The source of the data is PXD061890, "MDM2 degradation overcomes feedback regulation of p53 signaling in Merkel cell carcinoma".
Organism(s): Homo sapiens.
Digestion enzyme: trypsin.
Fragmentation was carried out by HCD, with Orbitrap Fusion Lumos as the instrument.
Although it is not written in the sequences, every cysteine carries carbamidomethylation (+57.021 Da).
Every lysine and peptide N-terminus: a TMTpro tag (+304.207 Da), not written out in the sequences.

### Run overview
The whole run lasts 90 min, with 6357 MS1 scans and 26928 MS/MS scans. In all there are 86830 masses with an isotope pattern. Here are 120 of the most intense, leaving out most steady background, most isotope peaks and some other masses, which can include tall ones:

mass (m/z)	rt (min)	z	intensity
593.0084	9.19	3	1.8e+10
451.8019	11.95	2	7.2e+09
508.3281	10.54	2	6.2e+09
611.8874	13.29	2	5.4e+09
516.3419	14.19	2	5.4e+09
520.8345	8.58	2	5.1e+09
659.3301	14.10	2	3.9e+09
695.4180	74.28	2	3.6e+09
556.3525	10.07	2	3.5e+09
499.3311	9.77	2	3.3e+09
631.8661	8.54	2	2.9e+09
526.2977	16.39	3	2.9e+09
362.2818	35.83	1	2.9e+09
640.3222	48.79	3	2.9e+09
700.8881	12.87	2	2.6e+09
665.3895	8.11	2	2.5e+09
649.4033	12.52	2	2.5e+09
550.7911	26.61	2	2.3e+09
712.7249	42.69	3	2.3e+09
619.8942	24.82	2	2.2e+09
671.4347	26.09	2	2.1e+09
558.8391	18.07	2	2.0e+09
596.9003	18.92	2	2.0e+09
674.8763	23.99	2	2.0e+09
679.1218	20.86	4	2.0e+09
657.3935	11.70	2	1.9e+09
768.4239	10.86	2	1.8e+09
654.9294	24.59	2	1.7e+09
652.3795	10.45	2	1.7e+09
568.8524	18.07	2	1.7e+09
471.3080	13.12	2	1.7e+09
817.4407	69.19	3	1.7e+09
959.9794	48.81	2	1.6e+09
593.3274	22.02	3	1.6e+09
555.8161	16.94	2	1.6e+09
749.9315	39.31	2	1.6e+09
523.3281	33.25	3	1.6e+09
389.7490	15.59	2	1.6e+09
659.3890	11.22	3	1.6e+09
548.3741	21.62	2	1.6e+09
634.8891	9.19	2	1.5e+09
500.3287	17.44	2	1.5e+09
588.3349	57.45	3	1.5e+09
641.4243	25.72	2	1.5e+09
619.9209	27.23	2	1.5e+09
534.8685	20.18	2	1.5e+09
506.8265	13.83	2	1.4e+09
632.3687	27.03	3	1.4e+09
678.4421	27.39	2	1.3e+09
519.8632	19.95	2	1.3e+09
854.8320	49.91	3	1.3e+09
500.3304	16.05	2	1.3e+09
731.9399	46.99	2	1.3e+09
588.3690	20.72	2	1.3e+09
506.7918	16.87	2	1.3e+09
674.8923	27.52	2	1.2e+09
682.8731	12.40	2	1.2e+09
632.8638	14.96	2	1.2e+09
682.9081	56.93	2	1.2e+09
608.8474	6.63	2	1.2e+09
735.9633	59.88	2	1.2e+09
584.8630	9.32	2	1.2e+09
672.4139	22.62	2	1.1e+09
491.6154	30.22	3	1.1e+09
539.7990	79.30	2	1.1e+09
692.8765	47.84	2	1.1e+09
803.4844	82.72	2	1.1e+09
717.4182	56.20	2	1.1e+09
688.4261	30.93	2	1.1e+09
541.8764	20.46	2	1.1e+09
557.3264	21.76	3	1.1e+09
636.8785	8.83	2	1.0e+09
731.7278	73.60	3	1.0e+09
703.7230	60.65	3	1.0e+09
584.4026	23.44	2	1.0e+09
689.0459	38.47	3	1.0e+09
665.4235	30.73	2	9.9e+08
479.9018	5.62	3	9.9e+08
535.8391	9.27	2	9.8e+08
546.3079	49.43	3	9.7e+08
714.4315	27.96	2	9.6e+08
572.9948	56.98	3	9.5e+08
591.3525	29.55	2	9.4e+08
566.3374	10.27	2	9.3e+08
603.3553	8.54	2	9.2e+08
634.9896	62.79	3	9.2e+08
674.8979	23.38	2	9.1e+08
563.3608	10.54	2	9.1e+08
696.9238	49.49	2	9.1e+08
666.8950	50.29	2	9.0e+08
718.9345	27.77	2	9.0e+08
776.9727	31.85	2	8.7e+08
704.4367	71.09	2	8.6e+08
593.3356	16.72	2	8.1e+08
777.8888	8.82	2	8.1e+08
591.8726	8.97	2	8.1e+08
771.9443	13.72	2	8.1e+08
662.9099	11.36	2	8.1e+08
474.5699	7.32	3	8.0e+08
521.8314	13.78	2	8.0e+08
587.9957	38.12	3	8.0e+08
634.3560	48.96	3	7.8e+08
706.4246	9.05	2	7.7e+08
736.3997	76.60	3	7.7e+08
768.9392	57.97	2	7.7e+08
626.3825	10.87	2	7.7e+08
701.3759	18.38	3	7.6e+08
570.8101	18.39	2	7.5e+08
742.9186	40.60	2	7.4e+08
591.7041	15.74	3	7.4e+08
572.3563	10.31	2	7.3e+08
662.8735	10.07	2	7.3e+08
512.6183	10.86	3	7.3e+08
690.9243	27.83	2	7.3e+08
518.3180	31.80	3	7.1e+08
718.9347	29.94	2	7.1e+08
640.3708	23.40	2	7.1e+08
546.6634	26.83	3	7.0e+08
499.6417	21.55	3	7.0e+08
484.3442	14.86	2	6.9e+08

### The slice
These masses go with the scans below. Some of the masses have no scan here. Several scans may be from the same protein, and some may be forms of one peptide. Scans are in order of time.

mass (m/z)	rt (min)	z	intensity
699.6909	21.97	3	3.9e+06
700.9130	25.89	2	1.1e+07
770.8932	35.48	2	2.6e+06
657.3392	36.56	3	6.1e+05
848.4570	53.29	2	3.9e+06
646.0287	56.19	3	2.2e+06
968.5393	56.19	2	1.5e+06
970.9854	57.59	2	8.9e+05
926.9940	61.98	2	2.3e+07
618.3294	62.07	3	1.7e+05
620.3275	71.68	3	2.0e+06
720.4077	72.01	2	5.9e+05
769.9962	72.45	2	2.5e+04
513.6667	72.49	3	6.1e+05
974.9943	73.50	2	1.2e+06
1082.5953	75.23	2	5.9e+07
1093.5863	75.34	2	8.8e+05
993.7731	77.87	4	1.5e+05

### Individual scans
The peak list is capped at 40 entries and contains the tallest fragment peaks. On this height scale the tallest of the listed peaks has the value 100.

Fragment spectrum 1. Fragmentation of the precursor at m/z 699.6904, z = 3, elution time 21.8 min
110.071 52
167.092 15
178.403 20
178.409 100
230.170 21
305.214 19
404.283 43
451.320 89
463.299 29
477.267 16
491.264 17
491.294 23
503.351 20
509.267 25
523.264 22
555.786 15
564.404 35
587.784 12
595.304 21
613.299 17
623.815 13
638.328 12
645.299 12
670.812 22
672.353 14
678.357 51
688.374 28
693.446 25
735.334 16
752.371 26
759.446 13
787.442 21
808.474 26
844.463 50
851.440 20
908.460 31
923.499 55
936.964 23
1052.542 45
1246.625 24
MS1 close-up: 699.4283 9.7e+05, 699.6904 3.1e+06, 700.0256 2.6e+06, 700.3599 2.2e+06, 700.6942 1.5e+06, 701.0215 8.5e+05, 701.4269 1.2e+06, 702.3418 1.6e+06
Peptide call: WM[+15.9949]NVGHEDDELK
Confidence: very strong
Could also be: -
Protein: Serine/threonine-protein kinase MARK2 (MARK2, Q7KZI7)
Fragment annotation: 110.07 -> imm(H); 305.21 -> intact tag; 451.32 -> y_1; 463.30 -> a_1; 491.29 -> b_1; 523.26 -> b_6²⁺; 564.40 -> y_2; 587.78 -> b_7²⁺; 595.30 -> y_7²⁺; 623.82 -> y_8²⁺; 638.33 -> b_2; 645.30 -> b_8²⁺; 678.36 -> prec-CH4SO³⁺; 688.37 -> b_3-CH4SO; 693.45 -> y_3; 752.37 -> b_3; 787.44 -> b_4-CH4SO; 808.47 -> y_4; 844.46 -> b_5-CH4SO; 851.44 -> b_4; 908.46 -> b_5; 923.50 -> y_5; 1052.54 -> y_6; 1246.63 -> y_8

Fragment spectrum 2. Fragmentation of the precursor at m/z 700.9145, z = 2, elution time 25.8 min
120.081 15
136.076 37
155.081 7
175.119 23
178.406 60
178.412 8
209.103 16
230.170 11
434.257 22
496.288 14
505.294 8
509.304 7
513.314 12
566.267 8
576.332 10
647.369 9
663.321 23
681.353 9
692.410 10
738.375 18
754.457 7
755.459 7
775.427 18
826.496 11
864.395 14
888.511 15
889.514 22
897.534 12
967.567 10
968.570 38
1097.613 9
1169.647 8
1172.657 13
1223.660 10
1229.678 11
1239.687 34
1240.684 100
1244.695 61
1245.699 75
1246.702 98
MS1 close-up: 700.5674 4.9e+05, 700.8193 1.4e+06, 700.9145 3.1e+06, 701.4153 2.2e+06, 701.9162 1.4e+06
Peptide call: EAAAAGLPGLAR
Confidence: very strong
Could also be: -
Protein: Carboxypeptidase D (CPD, O75976)
Fragment annotation: 175.12 -> y_1; 434.26 -> b_1; 496.29 -> y_5-NH3; 505.29 -> b_2; 513.31 -> y_5; 576.33 -> b_3; 647.37 -> b_4; 754.46 -> y_8; 775.43 -> b_6; 888.51 -> b_7; 967.57 -> y_11

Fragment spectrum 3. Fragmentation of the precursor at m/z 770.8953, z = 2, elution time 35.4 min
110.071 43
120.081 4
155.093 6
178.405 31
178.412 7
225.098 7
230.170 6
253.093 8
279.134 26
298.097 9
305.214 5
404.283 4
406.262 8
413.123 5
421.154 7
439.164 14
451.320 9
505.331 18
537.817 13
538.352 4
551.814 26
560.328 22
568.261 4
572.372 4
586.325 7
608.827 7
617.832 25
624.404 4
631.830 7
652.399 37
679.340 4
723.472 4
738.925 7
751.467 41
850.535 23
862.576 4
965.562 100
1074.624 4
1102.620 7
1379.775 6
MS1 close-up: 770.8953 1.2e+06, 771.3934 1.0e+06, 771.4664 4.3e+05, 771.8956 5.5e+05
Peptide call: TVFVVDHCPY
Confidence: very strong
Could also be: -
Protein: Integrator complex subunit 13 (INTS13, Q9NVM9)
Fragment annotation: 110.07 -> imm(H); 120.08 -> imm(F); 225.10 -> internal-DH-CO; 253.09 -> internal-DH; 279.13 -> y_2; 298.10 -> internal-HC; 305.21 -> intact tag; 406.26 -> b_1; 413.12 -> internal-DHC; 421.15 -> y_3-H2O; 439.16 -> y_3; 505.33 -> b_2; 551.81 -> b_7²⁺; 568.26 -> y_9²⁺; 624.40 -> a_3; 631.83 -> b_8²⁺; 652.40 -> b_3; 723.47 -> a_4; 751.47 -> b_4; 850.54 -> b_5; 965.56 -> b_6; 1074.62 -> a_7; 1102.62 -> b_7

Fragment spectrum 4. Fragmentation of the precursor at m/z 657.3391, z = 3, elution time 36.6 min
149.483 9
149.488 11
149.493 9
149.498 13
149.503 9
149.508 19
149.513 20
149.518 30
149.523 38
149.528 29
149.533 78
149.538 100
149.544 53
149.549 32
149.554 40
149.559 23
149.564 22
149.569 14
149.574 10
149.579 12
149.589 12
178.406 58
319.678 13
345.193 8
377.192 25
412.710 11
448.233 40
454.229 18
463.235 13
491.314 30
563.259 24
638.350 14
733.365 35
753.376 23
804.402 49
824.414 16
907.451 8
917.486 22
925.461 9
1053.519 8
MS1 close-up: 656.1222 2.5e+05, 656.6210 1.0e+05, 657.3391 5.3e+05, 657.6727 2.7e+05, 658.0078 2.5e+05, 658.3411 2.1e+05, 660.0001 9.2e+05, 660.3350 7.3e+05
Peptide call: SVM[+15.9949]DATQIAGLN[+0.9840]CLR
Confidence: very strong
Could also be: -
Protein: Heat shock 70 kDa protein 4 (HSPA4, P34932)
Fragment annotation: 448.23 -> y_3; 491.31 -> b_2; 563.26 -> y_4; 638.35 -> b_3; 733.37 -> y_6; 753.38 -> b_4; 804.40 -> y_7; 824.41 -> b_5; 907.45 -> b_6-H2O; 917.49 -> y_8; 925.46 -> b_6; 1053.52 -> b_7

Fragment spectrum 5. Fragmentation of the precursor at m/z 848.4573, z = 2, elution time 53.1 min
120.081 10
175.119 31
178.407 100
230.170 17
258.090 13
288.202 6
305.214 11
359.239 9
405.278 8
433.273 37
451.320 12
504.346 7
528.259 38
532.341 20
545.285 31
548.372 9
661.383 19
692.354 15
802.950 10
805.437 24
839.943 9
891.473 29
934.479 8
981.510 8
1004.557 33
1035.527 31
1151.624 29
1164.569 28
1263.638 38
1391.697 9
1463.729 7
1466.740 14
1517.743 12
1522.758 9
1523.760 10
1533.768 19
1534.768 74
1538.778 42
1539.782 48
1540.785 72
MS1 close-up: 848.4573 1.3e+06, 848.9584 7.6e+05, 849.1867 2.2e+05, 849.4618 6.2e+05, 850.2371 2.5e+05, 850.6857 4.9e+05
Peptide call: QVETELFPCLR
Confidence: very strong
Could also be: -
Protein: Aflatoxin B1 aldehyde reductase member 2 (AKR7A2, O43488) (or a close relative)
Fragment annotation: 120.08 -> imm(F); 175.12 -> y_1; 258.09 -> internal-PC; 288.20 -> y_2; 305.21 -> intact tag; 405.28 -> a_1; 433.27 -> b_1; 504.35 -> a_2; 528.26 -> y_4-NH3; 532.34 -> b_2; 545.29 -> y_4; 661.38 -> b_3; 692.35 -> y_5; 805.44 -> y_6; 839.94 -> prec-NH3²⁺; 891.47 -> b_5; 934.48 -> y_7; 1004.56 -> b_6; 1035.53 -> y_8; 1151.62 -> b_7; 1164.57 -> y_9; 1263.64 -> y_10

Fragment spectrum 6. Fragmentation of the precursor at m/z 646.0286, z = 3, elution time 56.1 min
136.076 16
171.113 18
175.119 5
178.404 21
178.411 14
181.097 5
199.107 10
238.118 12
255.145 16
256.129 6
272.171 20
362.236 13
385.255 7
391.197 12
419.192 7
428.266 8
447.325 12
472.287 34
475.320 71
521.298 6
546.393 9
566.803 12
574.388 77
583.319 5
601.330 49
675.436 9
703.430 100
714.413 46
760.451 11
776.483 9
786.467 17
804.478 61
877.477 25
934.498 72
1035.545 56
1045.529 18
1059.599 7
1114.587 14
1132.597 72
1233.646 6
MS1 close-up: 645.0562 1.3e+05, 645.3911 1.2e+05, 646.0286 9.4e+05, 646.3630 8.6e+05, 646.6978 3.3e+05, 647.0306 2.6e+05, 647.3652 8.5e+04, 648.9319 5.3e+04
Peptide call: GLVETPTGYIESLPR
Confidence: very strong
Could also be: -
Protein: Nucleosome assembly protein 1-like 1 (NAP1L1, P55209)
Fragment annotation: 136.08 -> imm(Y); 171.11 -> internal-TP-CO; 175.12 -> y_1; 181.10 -> internal-TP-H2O; 199.11 -> internal-TP; 238.12 -> internal-PTG-H2O; 255.15 -> y_2-NH3; 256.13 -> internal-PTG; 272.17 -> y_2; 362.24 -> b_1; 385.26 -> y_3; 419.19 -> internal-PTGY; 447.33 -> a_2; 472.29 -> y_4; 475.32 -> b_2; 546.39 -> a_3; 566.80 -> y_10²⁺; 574.39 -> b_3; 583.32 -> y_5-H2O; 601.33 -> y_5; 675.44 -> a_4; 703.43 -> b_4; 714.41 -> y_6; 776.48 -> a_5; 786.47 -> b_5-H2O; 804.48 -> b_5; 877.48 -> y_7; 934.50 -> y_8; 1035.55 -> y_9; 1059.60 -> b_8; 1114.59 -> y_10-H2O; 1132.60 -> y_10; 1233.65 -> y_11

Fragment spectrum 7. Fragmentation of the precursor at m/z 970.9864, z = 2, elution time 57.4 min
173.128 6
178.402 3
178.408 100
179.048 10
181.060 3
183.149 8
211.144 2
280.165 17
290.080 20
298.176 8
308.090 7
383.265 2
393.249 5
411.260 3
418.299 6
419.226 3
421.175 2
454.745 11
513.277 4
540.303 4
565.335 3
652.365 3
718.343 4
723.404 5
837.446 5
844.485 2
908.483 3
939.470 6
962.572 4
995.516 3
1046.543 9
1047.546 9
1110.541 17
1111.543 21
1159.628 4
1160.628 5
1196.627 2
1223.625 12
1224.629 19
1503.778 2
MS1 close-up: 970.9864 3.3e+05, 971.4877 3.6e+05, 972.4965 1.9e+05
Peptide call: LM[+15.9949]SANASDLPLSIEC
Confidence: very strong
Could also be: -
Protein: Heat shock 70 kDa protein 4 (HSPA4, P34932)
Fragment annotation: 179.05 -> y_1; 280.17 -> internal-PLS-H2O; 290.08 -> y_2-H2O; 298.18 -> internal-PLS; 308.09 -> y_2; 411.26 -> internal-LPLS; 418.30 -> b_1; 421.18 -> y_3; 540.30 -> internal-PLSIE; 565.34 -> b_2; 652.37 -> b_3; 718.34 -> y_6; 723.40 -> b_4; 837.45 -> b_5; 844.49 -> b_6-CH4SO; 908.48 -> b_6; 995.52 -> b_7; 1046.54 -> b_8-CH4SO; 1047.55 -> b_8-CH4SO isotope; 1110.54 -> b_8; 1111.54 -> b_8 isotope; 1159.63 -> b_9-CH4SO; 1160.63 -> b_9-CH4SO isotope; 1223.63 -> b_9; 1503.78 -> b_12-NH3

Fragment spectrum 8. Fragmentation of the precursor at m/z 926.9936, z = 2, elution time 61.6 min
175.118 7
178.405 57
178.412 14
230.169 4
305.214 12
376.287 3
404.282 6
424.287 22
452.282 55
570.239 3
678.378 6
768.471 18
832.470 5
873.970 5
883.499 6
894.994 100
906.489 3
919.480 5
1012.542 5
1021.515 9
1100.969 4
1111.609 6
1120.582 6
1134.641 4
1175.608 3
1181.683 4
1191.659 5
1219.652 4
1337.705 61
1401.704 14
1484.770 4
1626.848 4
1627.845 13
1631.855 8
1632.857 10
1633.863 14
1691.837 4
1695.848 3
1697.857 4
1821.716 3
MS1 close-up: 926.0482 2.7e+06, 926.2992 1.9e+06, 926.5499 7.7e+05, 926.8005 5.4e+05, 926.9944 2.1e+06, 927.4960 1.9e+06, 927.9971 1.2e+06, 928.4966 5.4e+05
Peptide call: FPEVEDVVM[+15.9949]VNVR
Confidence: very strong
Could also be: -
Protein: Eukaryotic translation initiation factor 2 subunit 1 (EIF2S1, P05198)
Fragment annotation: 175.12 -> y_1; 305.21 -> intact tag; 424.29 -> a_1; 452.28 -> b_1; 570.24 -> internal-PEVED; 678.38 -> b_3; 768.47 -> y_7-CH4SO; 832.47 -> y_7; 883.50 -> y_8-CH4SO; 894.99 -> prec-CH4SO²⁺; 906.49 -> b_5; 1012.54 -> y_9-CH4SO; 1021.52 -> b_6; 1111.61 -> y_10-CH4SO; 1120.58 -> b_7; 1175.61 -> y_10; 1191.66 -> a_8; 1219.65 -> b_8; 1337.71 -> y_12-CH4SO; 1401.70 -> y_12

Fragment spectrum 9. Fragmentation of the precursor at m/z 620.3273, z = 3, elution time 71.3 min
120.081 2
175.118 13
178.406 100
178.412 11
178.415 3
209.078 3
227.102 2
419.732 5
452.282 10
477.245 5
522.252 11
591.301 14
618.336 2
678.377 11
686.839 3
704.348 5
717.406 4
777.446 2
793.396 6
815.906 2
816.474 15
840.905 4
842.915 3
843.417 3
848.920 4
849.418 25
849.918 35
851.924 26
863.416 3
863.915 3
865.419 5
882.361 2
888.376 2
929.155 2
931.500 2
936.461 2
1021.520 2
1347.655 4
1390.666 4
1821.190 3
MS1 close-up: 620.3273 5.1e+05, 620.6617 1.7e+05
Compared with scan 8, this peptide measures about 5.99 Da heavier. The peaks in common include scan 8's b_1, b_3 and y_1.
Peptide call: FPEVEDVVMVNVR plus a sodium ion in place of a proton (+21.982 Da), site not determined
Confidence: strong
Could also be: -
Protein: Eukaryotic translation initiation factor 2 subunit 1 (EIF2S1, P05198)
Fragment annotation: 120.08 -> imm(F); 175.12 -> y_1; 452.28 -> b_1; 591.30 -> y_10²⁺; 618.34 -> y_5; 678.38 -> b_3; 704.35 -> y_12²⁺; 717.41 -> y_6; 777.45 -> b_4; 816.47 -> y_7; 931.50 -> y_8; 1390.67 -> y_12-NH3

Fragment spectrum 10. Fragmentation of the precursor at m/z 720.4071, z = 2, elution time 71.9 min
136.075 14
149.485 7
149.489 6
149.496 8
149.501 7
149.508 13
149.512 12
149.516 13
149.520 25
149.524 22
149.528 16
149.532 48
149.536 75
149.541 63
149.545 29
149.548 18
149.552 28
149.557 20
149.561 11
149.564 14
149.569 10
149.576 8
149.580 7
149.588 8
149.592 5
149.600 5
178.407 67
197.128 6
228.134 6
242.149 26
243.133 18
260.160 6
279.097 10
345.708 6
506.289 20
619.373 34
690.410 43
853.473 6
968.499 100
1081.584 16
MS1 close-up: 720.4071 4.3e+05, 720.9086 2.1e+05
Peptide call: SNLAYDIVQL
Confidence: very strong
Could also be: -
Protein: Heat shock 70 kDa protein 4 (HSPA4, P34932)
Fragment annotation: 136.08 -> imm(Y); 242.15 -> y_2-H2O; 243.13 -> y_2-NH3; 260.16 -> y_2; 506.29 -> b_2; 619.37 -> b_3; 690.41 -> b_4; 853.47 -> b_5; 968.50 -> b_6; 1081.58 -> b_7

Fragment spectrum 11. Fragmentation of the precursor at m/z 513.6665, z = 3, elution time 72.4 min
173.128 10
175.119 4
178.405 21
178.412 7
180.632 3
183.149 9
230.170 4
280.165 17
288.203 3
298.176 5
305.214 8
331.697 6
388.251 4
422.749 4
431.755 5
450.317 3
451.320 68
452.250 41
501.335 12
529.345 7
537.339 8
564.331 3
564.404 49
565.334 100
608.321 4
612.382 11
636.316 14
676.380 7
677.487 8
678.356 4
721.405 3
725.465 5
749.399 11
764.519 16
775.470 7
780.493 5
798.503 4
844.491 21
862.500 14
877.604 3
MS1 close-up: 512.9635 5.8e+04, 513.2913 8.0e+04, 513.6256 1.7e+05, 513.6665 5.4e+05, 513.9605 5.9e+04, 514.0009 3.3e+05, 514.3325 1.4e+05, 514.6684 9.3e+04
Peptide call: M[+15.9949]LPLSLLK
Confidence: very strong
Could also be: -
Protein: U6 snRNA-associated Sm-like protein LSm4 (LSM4, Q9Y4Z0)
Fragment annotation: 280.17 -> internal-PLS-H2O; 298.18 -> internal-PLS; 305.21 -> intact tag; 451.32 -> y_1; 452.25 -> b_1; 501.34 -> b_2-CH4SO; 537.34 -> a_2; 564.40 -> y_2; 565.33 -> b_2; 677.49 -> y_3; 764.52 -> y_4; 775.47 -> b_4; 798.50 -> b_5-CH4SO; 844.49 -> b_5-H2O; 862.50 -> b_5; 877.60 -> y_5

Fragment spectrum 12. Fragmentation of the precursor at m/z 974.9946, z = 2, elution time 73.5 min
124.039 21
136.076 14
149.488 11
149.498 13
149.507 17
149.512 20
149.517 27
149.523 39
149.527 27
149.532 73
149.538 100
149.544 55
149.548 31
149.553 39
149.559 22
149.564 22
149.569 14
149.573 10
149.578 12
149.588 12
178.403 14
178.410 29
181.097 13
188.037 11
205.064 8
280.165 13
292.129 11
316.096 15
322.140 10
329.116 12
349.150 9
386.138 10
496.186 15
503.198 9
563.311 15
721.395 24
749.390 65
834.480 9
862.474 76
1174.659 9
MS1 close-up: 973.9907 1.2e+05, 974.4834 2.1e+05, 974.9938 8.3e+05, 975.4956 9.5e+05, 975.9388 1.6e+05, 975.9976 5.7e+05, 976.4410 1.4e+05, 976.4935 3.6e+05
Peptide call: SNGWILPTVYQGM[+15.9949]Y
Confidence: moderate
Could also be: -
Protein: Aflatoxin B1 aldehyde reductase member 2 (AKR7A2, O43488) (or a close relative), if the peptide is right
Fragment annotation: 136.08 -> imm(Y); 322.14 -> y_3-CH4SO; 329.12 -> y_2; 349.15 -> internal-YQG; 386.14 -> y_3; 496.19 -> y_4-H2O; 563.31 -> b_3; 721.40 -> a_4; 749.39 -> b_4; 834.48 -> a_5; 862.47 -> b_5

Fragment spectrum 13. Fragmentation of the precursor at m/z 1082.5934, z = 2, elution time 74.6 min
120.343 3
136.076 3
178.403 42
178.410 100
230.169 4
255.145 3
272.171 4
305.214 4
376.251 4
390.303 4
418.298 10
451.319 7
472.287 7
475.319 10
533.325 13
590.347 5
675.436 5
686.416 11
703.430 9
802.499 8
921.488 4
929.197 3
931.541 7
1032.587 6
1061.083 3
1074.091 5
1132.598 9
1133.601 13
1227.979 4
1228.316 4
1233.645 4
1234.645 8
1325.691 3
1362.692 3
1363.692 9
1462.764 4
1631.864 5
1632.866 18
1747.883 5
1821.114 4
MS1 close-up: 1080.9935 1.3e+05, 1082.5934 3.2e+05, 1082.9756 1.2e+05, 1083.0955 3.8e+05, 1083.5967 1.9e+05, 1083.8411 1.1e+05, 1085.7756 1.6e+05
Compared with scan 6, the neutral mass is about 228.11 Da heavier. Recurring here: that scan's y_2, y_4, y_10 and y_11. Moved by the same mass: scan 6's b_1 to 590.35 (b_3 here), b_2 to 703.43 (b_4 here), b_3 to 802.50 (b_5 here), b_4 to 931.54 (b_6 here), b_5 to 1032.59 (b_7 here).
Peptide call: LDGLVETPTGYIESLPR
Confidence: very strong
Could also be: -
Protein: Nucleosome assembly protein 1-like 1 (NAP1L1, P55209)
Fragment annotation: 136.08 -> imm(Y); 255.15 -> y_2-NH3; 272.17 -> y_2; 305.21 -> intact tag; 390.30 -> a_1; 418.30 -> b_1; 472.29 -> y_4; 533.33 -> b_2; 590.35 -> b_3; 675.44 -> a_4; 703.43 -> b_4; 802.50 -> b_5; 931.54 -> b_6; 1032.59 -> b_7; 1132.60 -> y_10; 1233.65 -> y_11; 1362.69 -> y_12; 1631.86 -> y_15

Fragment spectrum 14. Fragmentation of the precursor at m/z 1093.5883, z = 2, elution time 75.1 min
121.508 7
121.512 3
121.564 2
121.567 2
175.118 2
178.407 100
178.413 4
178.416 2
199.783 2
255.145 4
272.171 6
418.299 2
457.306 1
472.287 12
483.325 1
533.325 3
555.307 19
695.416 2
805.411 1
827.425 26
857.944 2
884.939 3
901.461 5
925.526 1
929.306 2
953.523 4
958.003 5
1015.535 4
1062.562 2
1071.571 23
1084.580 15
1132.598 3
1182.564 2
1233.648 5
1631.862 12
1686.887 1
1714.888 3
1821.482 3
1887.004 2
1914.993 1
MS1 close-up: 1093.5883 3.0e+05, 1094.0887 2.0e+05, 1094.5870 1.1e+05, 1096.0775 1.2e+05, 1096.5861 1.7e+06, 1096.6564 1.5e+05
Peptide call: LDGLVETPTGYIESLPR plus a sodium ion in place of a proton (+21.982 Da), site not determined
Confidence: weak
Could also be: -
Protein: Nucleosome assembly protein 1-like 1 (NAP1L1, P55209), if the peptide is right
Fragment annotation: 175.12 -> y_1; 255.15 -> y_2-NH3; 272.17 -> y_2; 418.30 -> b_1; 472.29 -> y_4; 555.31 -> b_2; 884.94 -> y_16²⁺; 925.53 -> a_6; 953.52 -> b_6; 1084.58 -> prec-H2O²⁺; 1132.60 -> y_10; 1233.65 -> y_11; 1631.86 -> y_15; 1686.89 -> a_13; 1714.89 -> b_13; 1887.00 -> a_15; 1914.99 -> b_15

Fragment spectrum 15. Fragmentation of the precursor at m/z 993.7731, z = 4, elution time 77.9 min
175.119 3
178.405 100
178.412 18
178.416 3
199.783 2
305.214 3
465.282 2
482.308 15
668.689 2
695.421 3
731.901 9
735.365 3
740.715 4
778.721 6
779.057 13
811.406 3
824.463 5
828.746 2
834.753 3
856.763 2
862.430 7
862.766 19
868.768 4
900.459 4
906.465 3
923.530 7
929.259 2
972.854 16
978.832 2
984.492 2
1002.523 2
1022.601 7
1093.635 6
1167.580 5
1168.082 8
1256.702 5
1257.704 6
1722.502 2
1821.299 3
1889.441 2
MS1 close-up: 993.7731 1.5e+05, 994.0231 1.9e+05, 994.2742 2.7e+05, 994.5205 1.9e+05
Peptide call: WEDSAHKPQSLDTDDPATLYAVVENVPPLR
Confidence: strong
Could also be: -
Protein: Tumor necrosis factor receptor superfamily member 1A (TNFRSF1A, P19438)
Fragment annotation: 175.12 -> y_1; 305.21 -> intact tag; 465.28 -> y_4-NH3; 482.31 -> y_4; 695.42 -> y_6; 731.90 -> b_7²⁺; 735.37 -> b_3; 778.72 -> b_15³⁺; 779.06 -> b_15³⁺ isotope; 824.46 -> y_7; 834.75 -> b_17³⁺; 923.53 -> y_8; 1022.60 -> y_9; 1093.64 -> y_10; 1167.58 -> b_15²⁺; 1168.08 -> b_15²⁺ isotope; 1256.70 -> y_11; 1257.70 -> y_11 isotope

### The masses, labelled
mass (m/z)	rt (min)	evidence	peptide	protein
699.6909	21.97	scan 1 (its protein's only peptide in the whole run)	WM[+15.9949]NVGHEDDELK	MARK2 (rests on one peptide)
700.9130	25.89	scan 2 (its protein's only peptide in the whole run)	EAAAAGLPGLAR	CPD (rests on one peptide)
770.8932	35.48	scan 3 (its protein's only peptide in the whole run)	TVFVVDHCPY	INTS13 (rests on one peptide)
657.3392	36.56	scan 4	SVM[+15.9949]DATQIAGLN[+0.9840]CLR	HSPA4
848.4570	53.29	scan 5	QVETELFPCLR	AKR7A2 (or a close relative)
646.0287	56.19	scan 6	GLVETPTGYIESLPR	NAP1L1
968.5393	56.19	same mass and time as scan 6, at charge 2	GLVETPTGYIESLPR	NAP1L1
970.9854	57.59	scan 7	LM[+15.9949]SANASDLPLSIEC	HSPA4
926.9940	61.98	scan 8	FPEVEDVVM[+15.9949]VNVR	EIF2S1
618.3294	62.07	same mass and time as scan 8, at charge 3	FPEVEDVVM[+15.9949]VNVR	EIF2S1
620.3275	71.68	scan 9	FPEVEDVVMVNVR + a sodium ion in place of a proton (+21.982 Da) (site open)	EIF2S1
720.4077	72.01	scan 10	SNLAYDIVQL	HSPA4
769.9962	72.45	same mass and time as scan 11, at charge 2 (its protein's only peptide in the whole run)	M[+15.9949]LPLSLLK	LSM4 (rests on one peptide)
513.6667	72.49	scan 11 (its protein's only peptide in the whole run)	M[+15.9949]LPLSLLK	LSM4 (rests on one peptide)
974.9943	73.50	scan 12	SNGWILPTVYQGM[+15.9949]Y (uncertain)	AKR7A2 (or a close relative), if the peptide is right
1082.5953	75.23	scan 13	LDGLVETPTGYIESLPR	NAP1L1
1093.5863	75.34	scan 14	LDGLVETPTGYIESLPR plus a sodium ion in place of a proton (+21.982 Da), site not determined (only a guess)	NAP1L1, if the peptide is right
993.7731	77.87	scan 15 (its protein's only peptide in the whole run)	WEDSAHKPQSLDTDDPATLYAVVENVPPLR	TNFRSF1A (rests on one peptide)

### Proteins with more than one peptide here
- Scans 4, 7 and 10: 3 peptides of Heat shock 70 kDa protein 4 (HSPA4, P34932). These scans cover residues 85-94, 155-169 and 276-290 of its 840 residues.
- Scans 6 and 13: 2 peptides of Nucleosome assembly protein 1-like 1 (NAP1L1, P55209). These scans cover residues 56-72 of its 391 residues. Scan 14 may belong here too.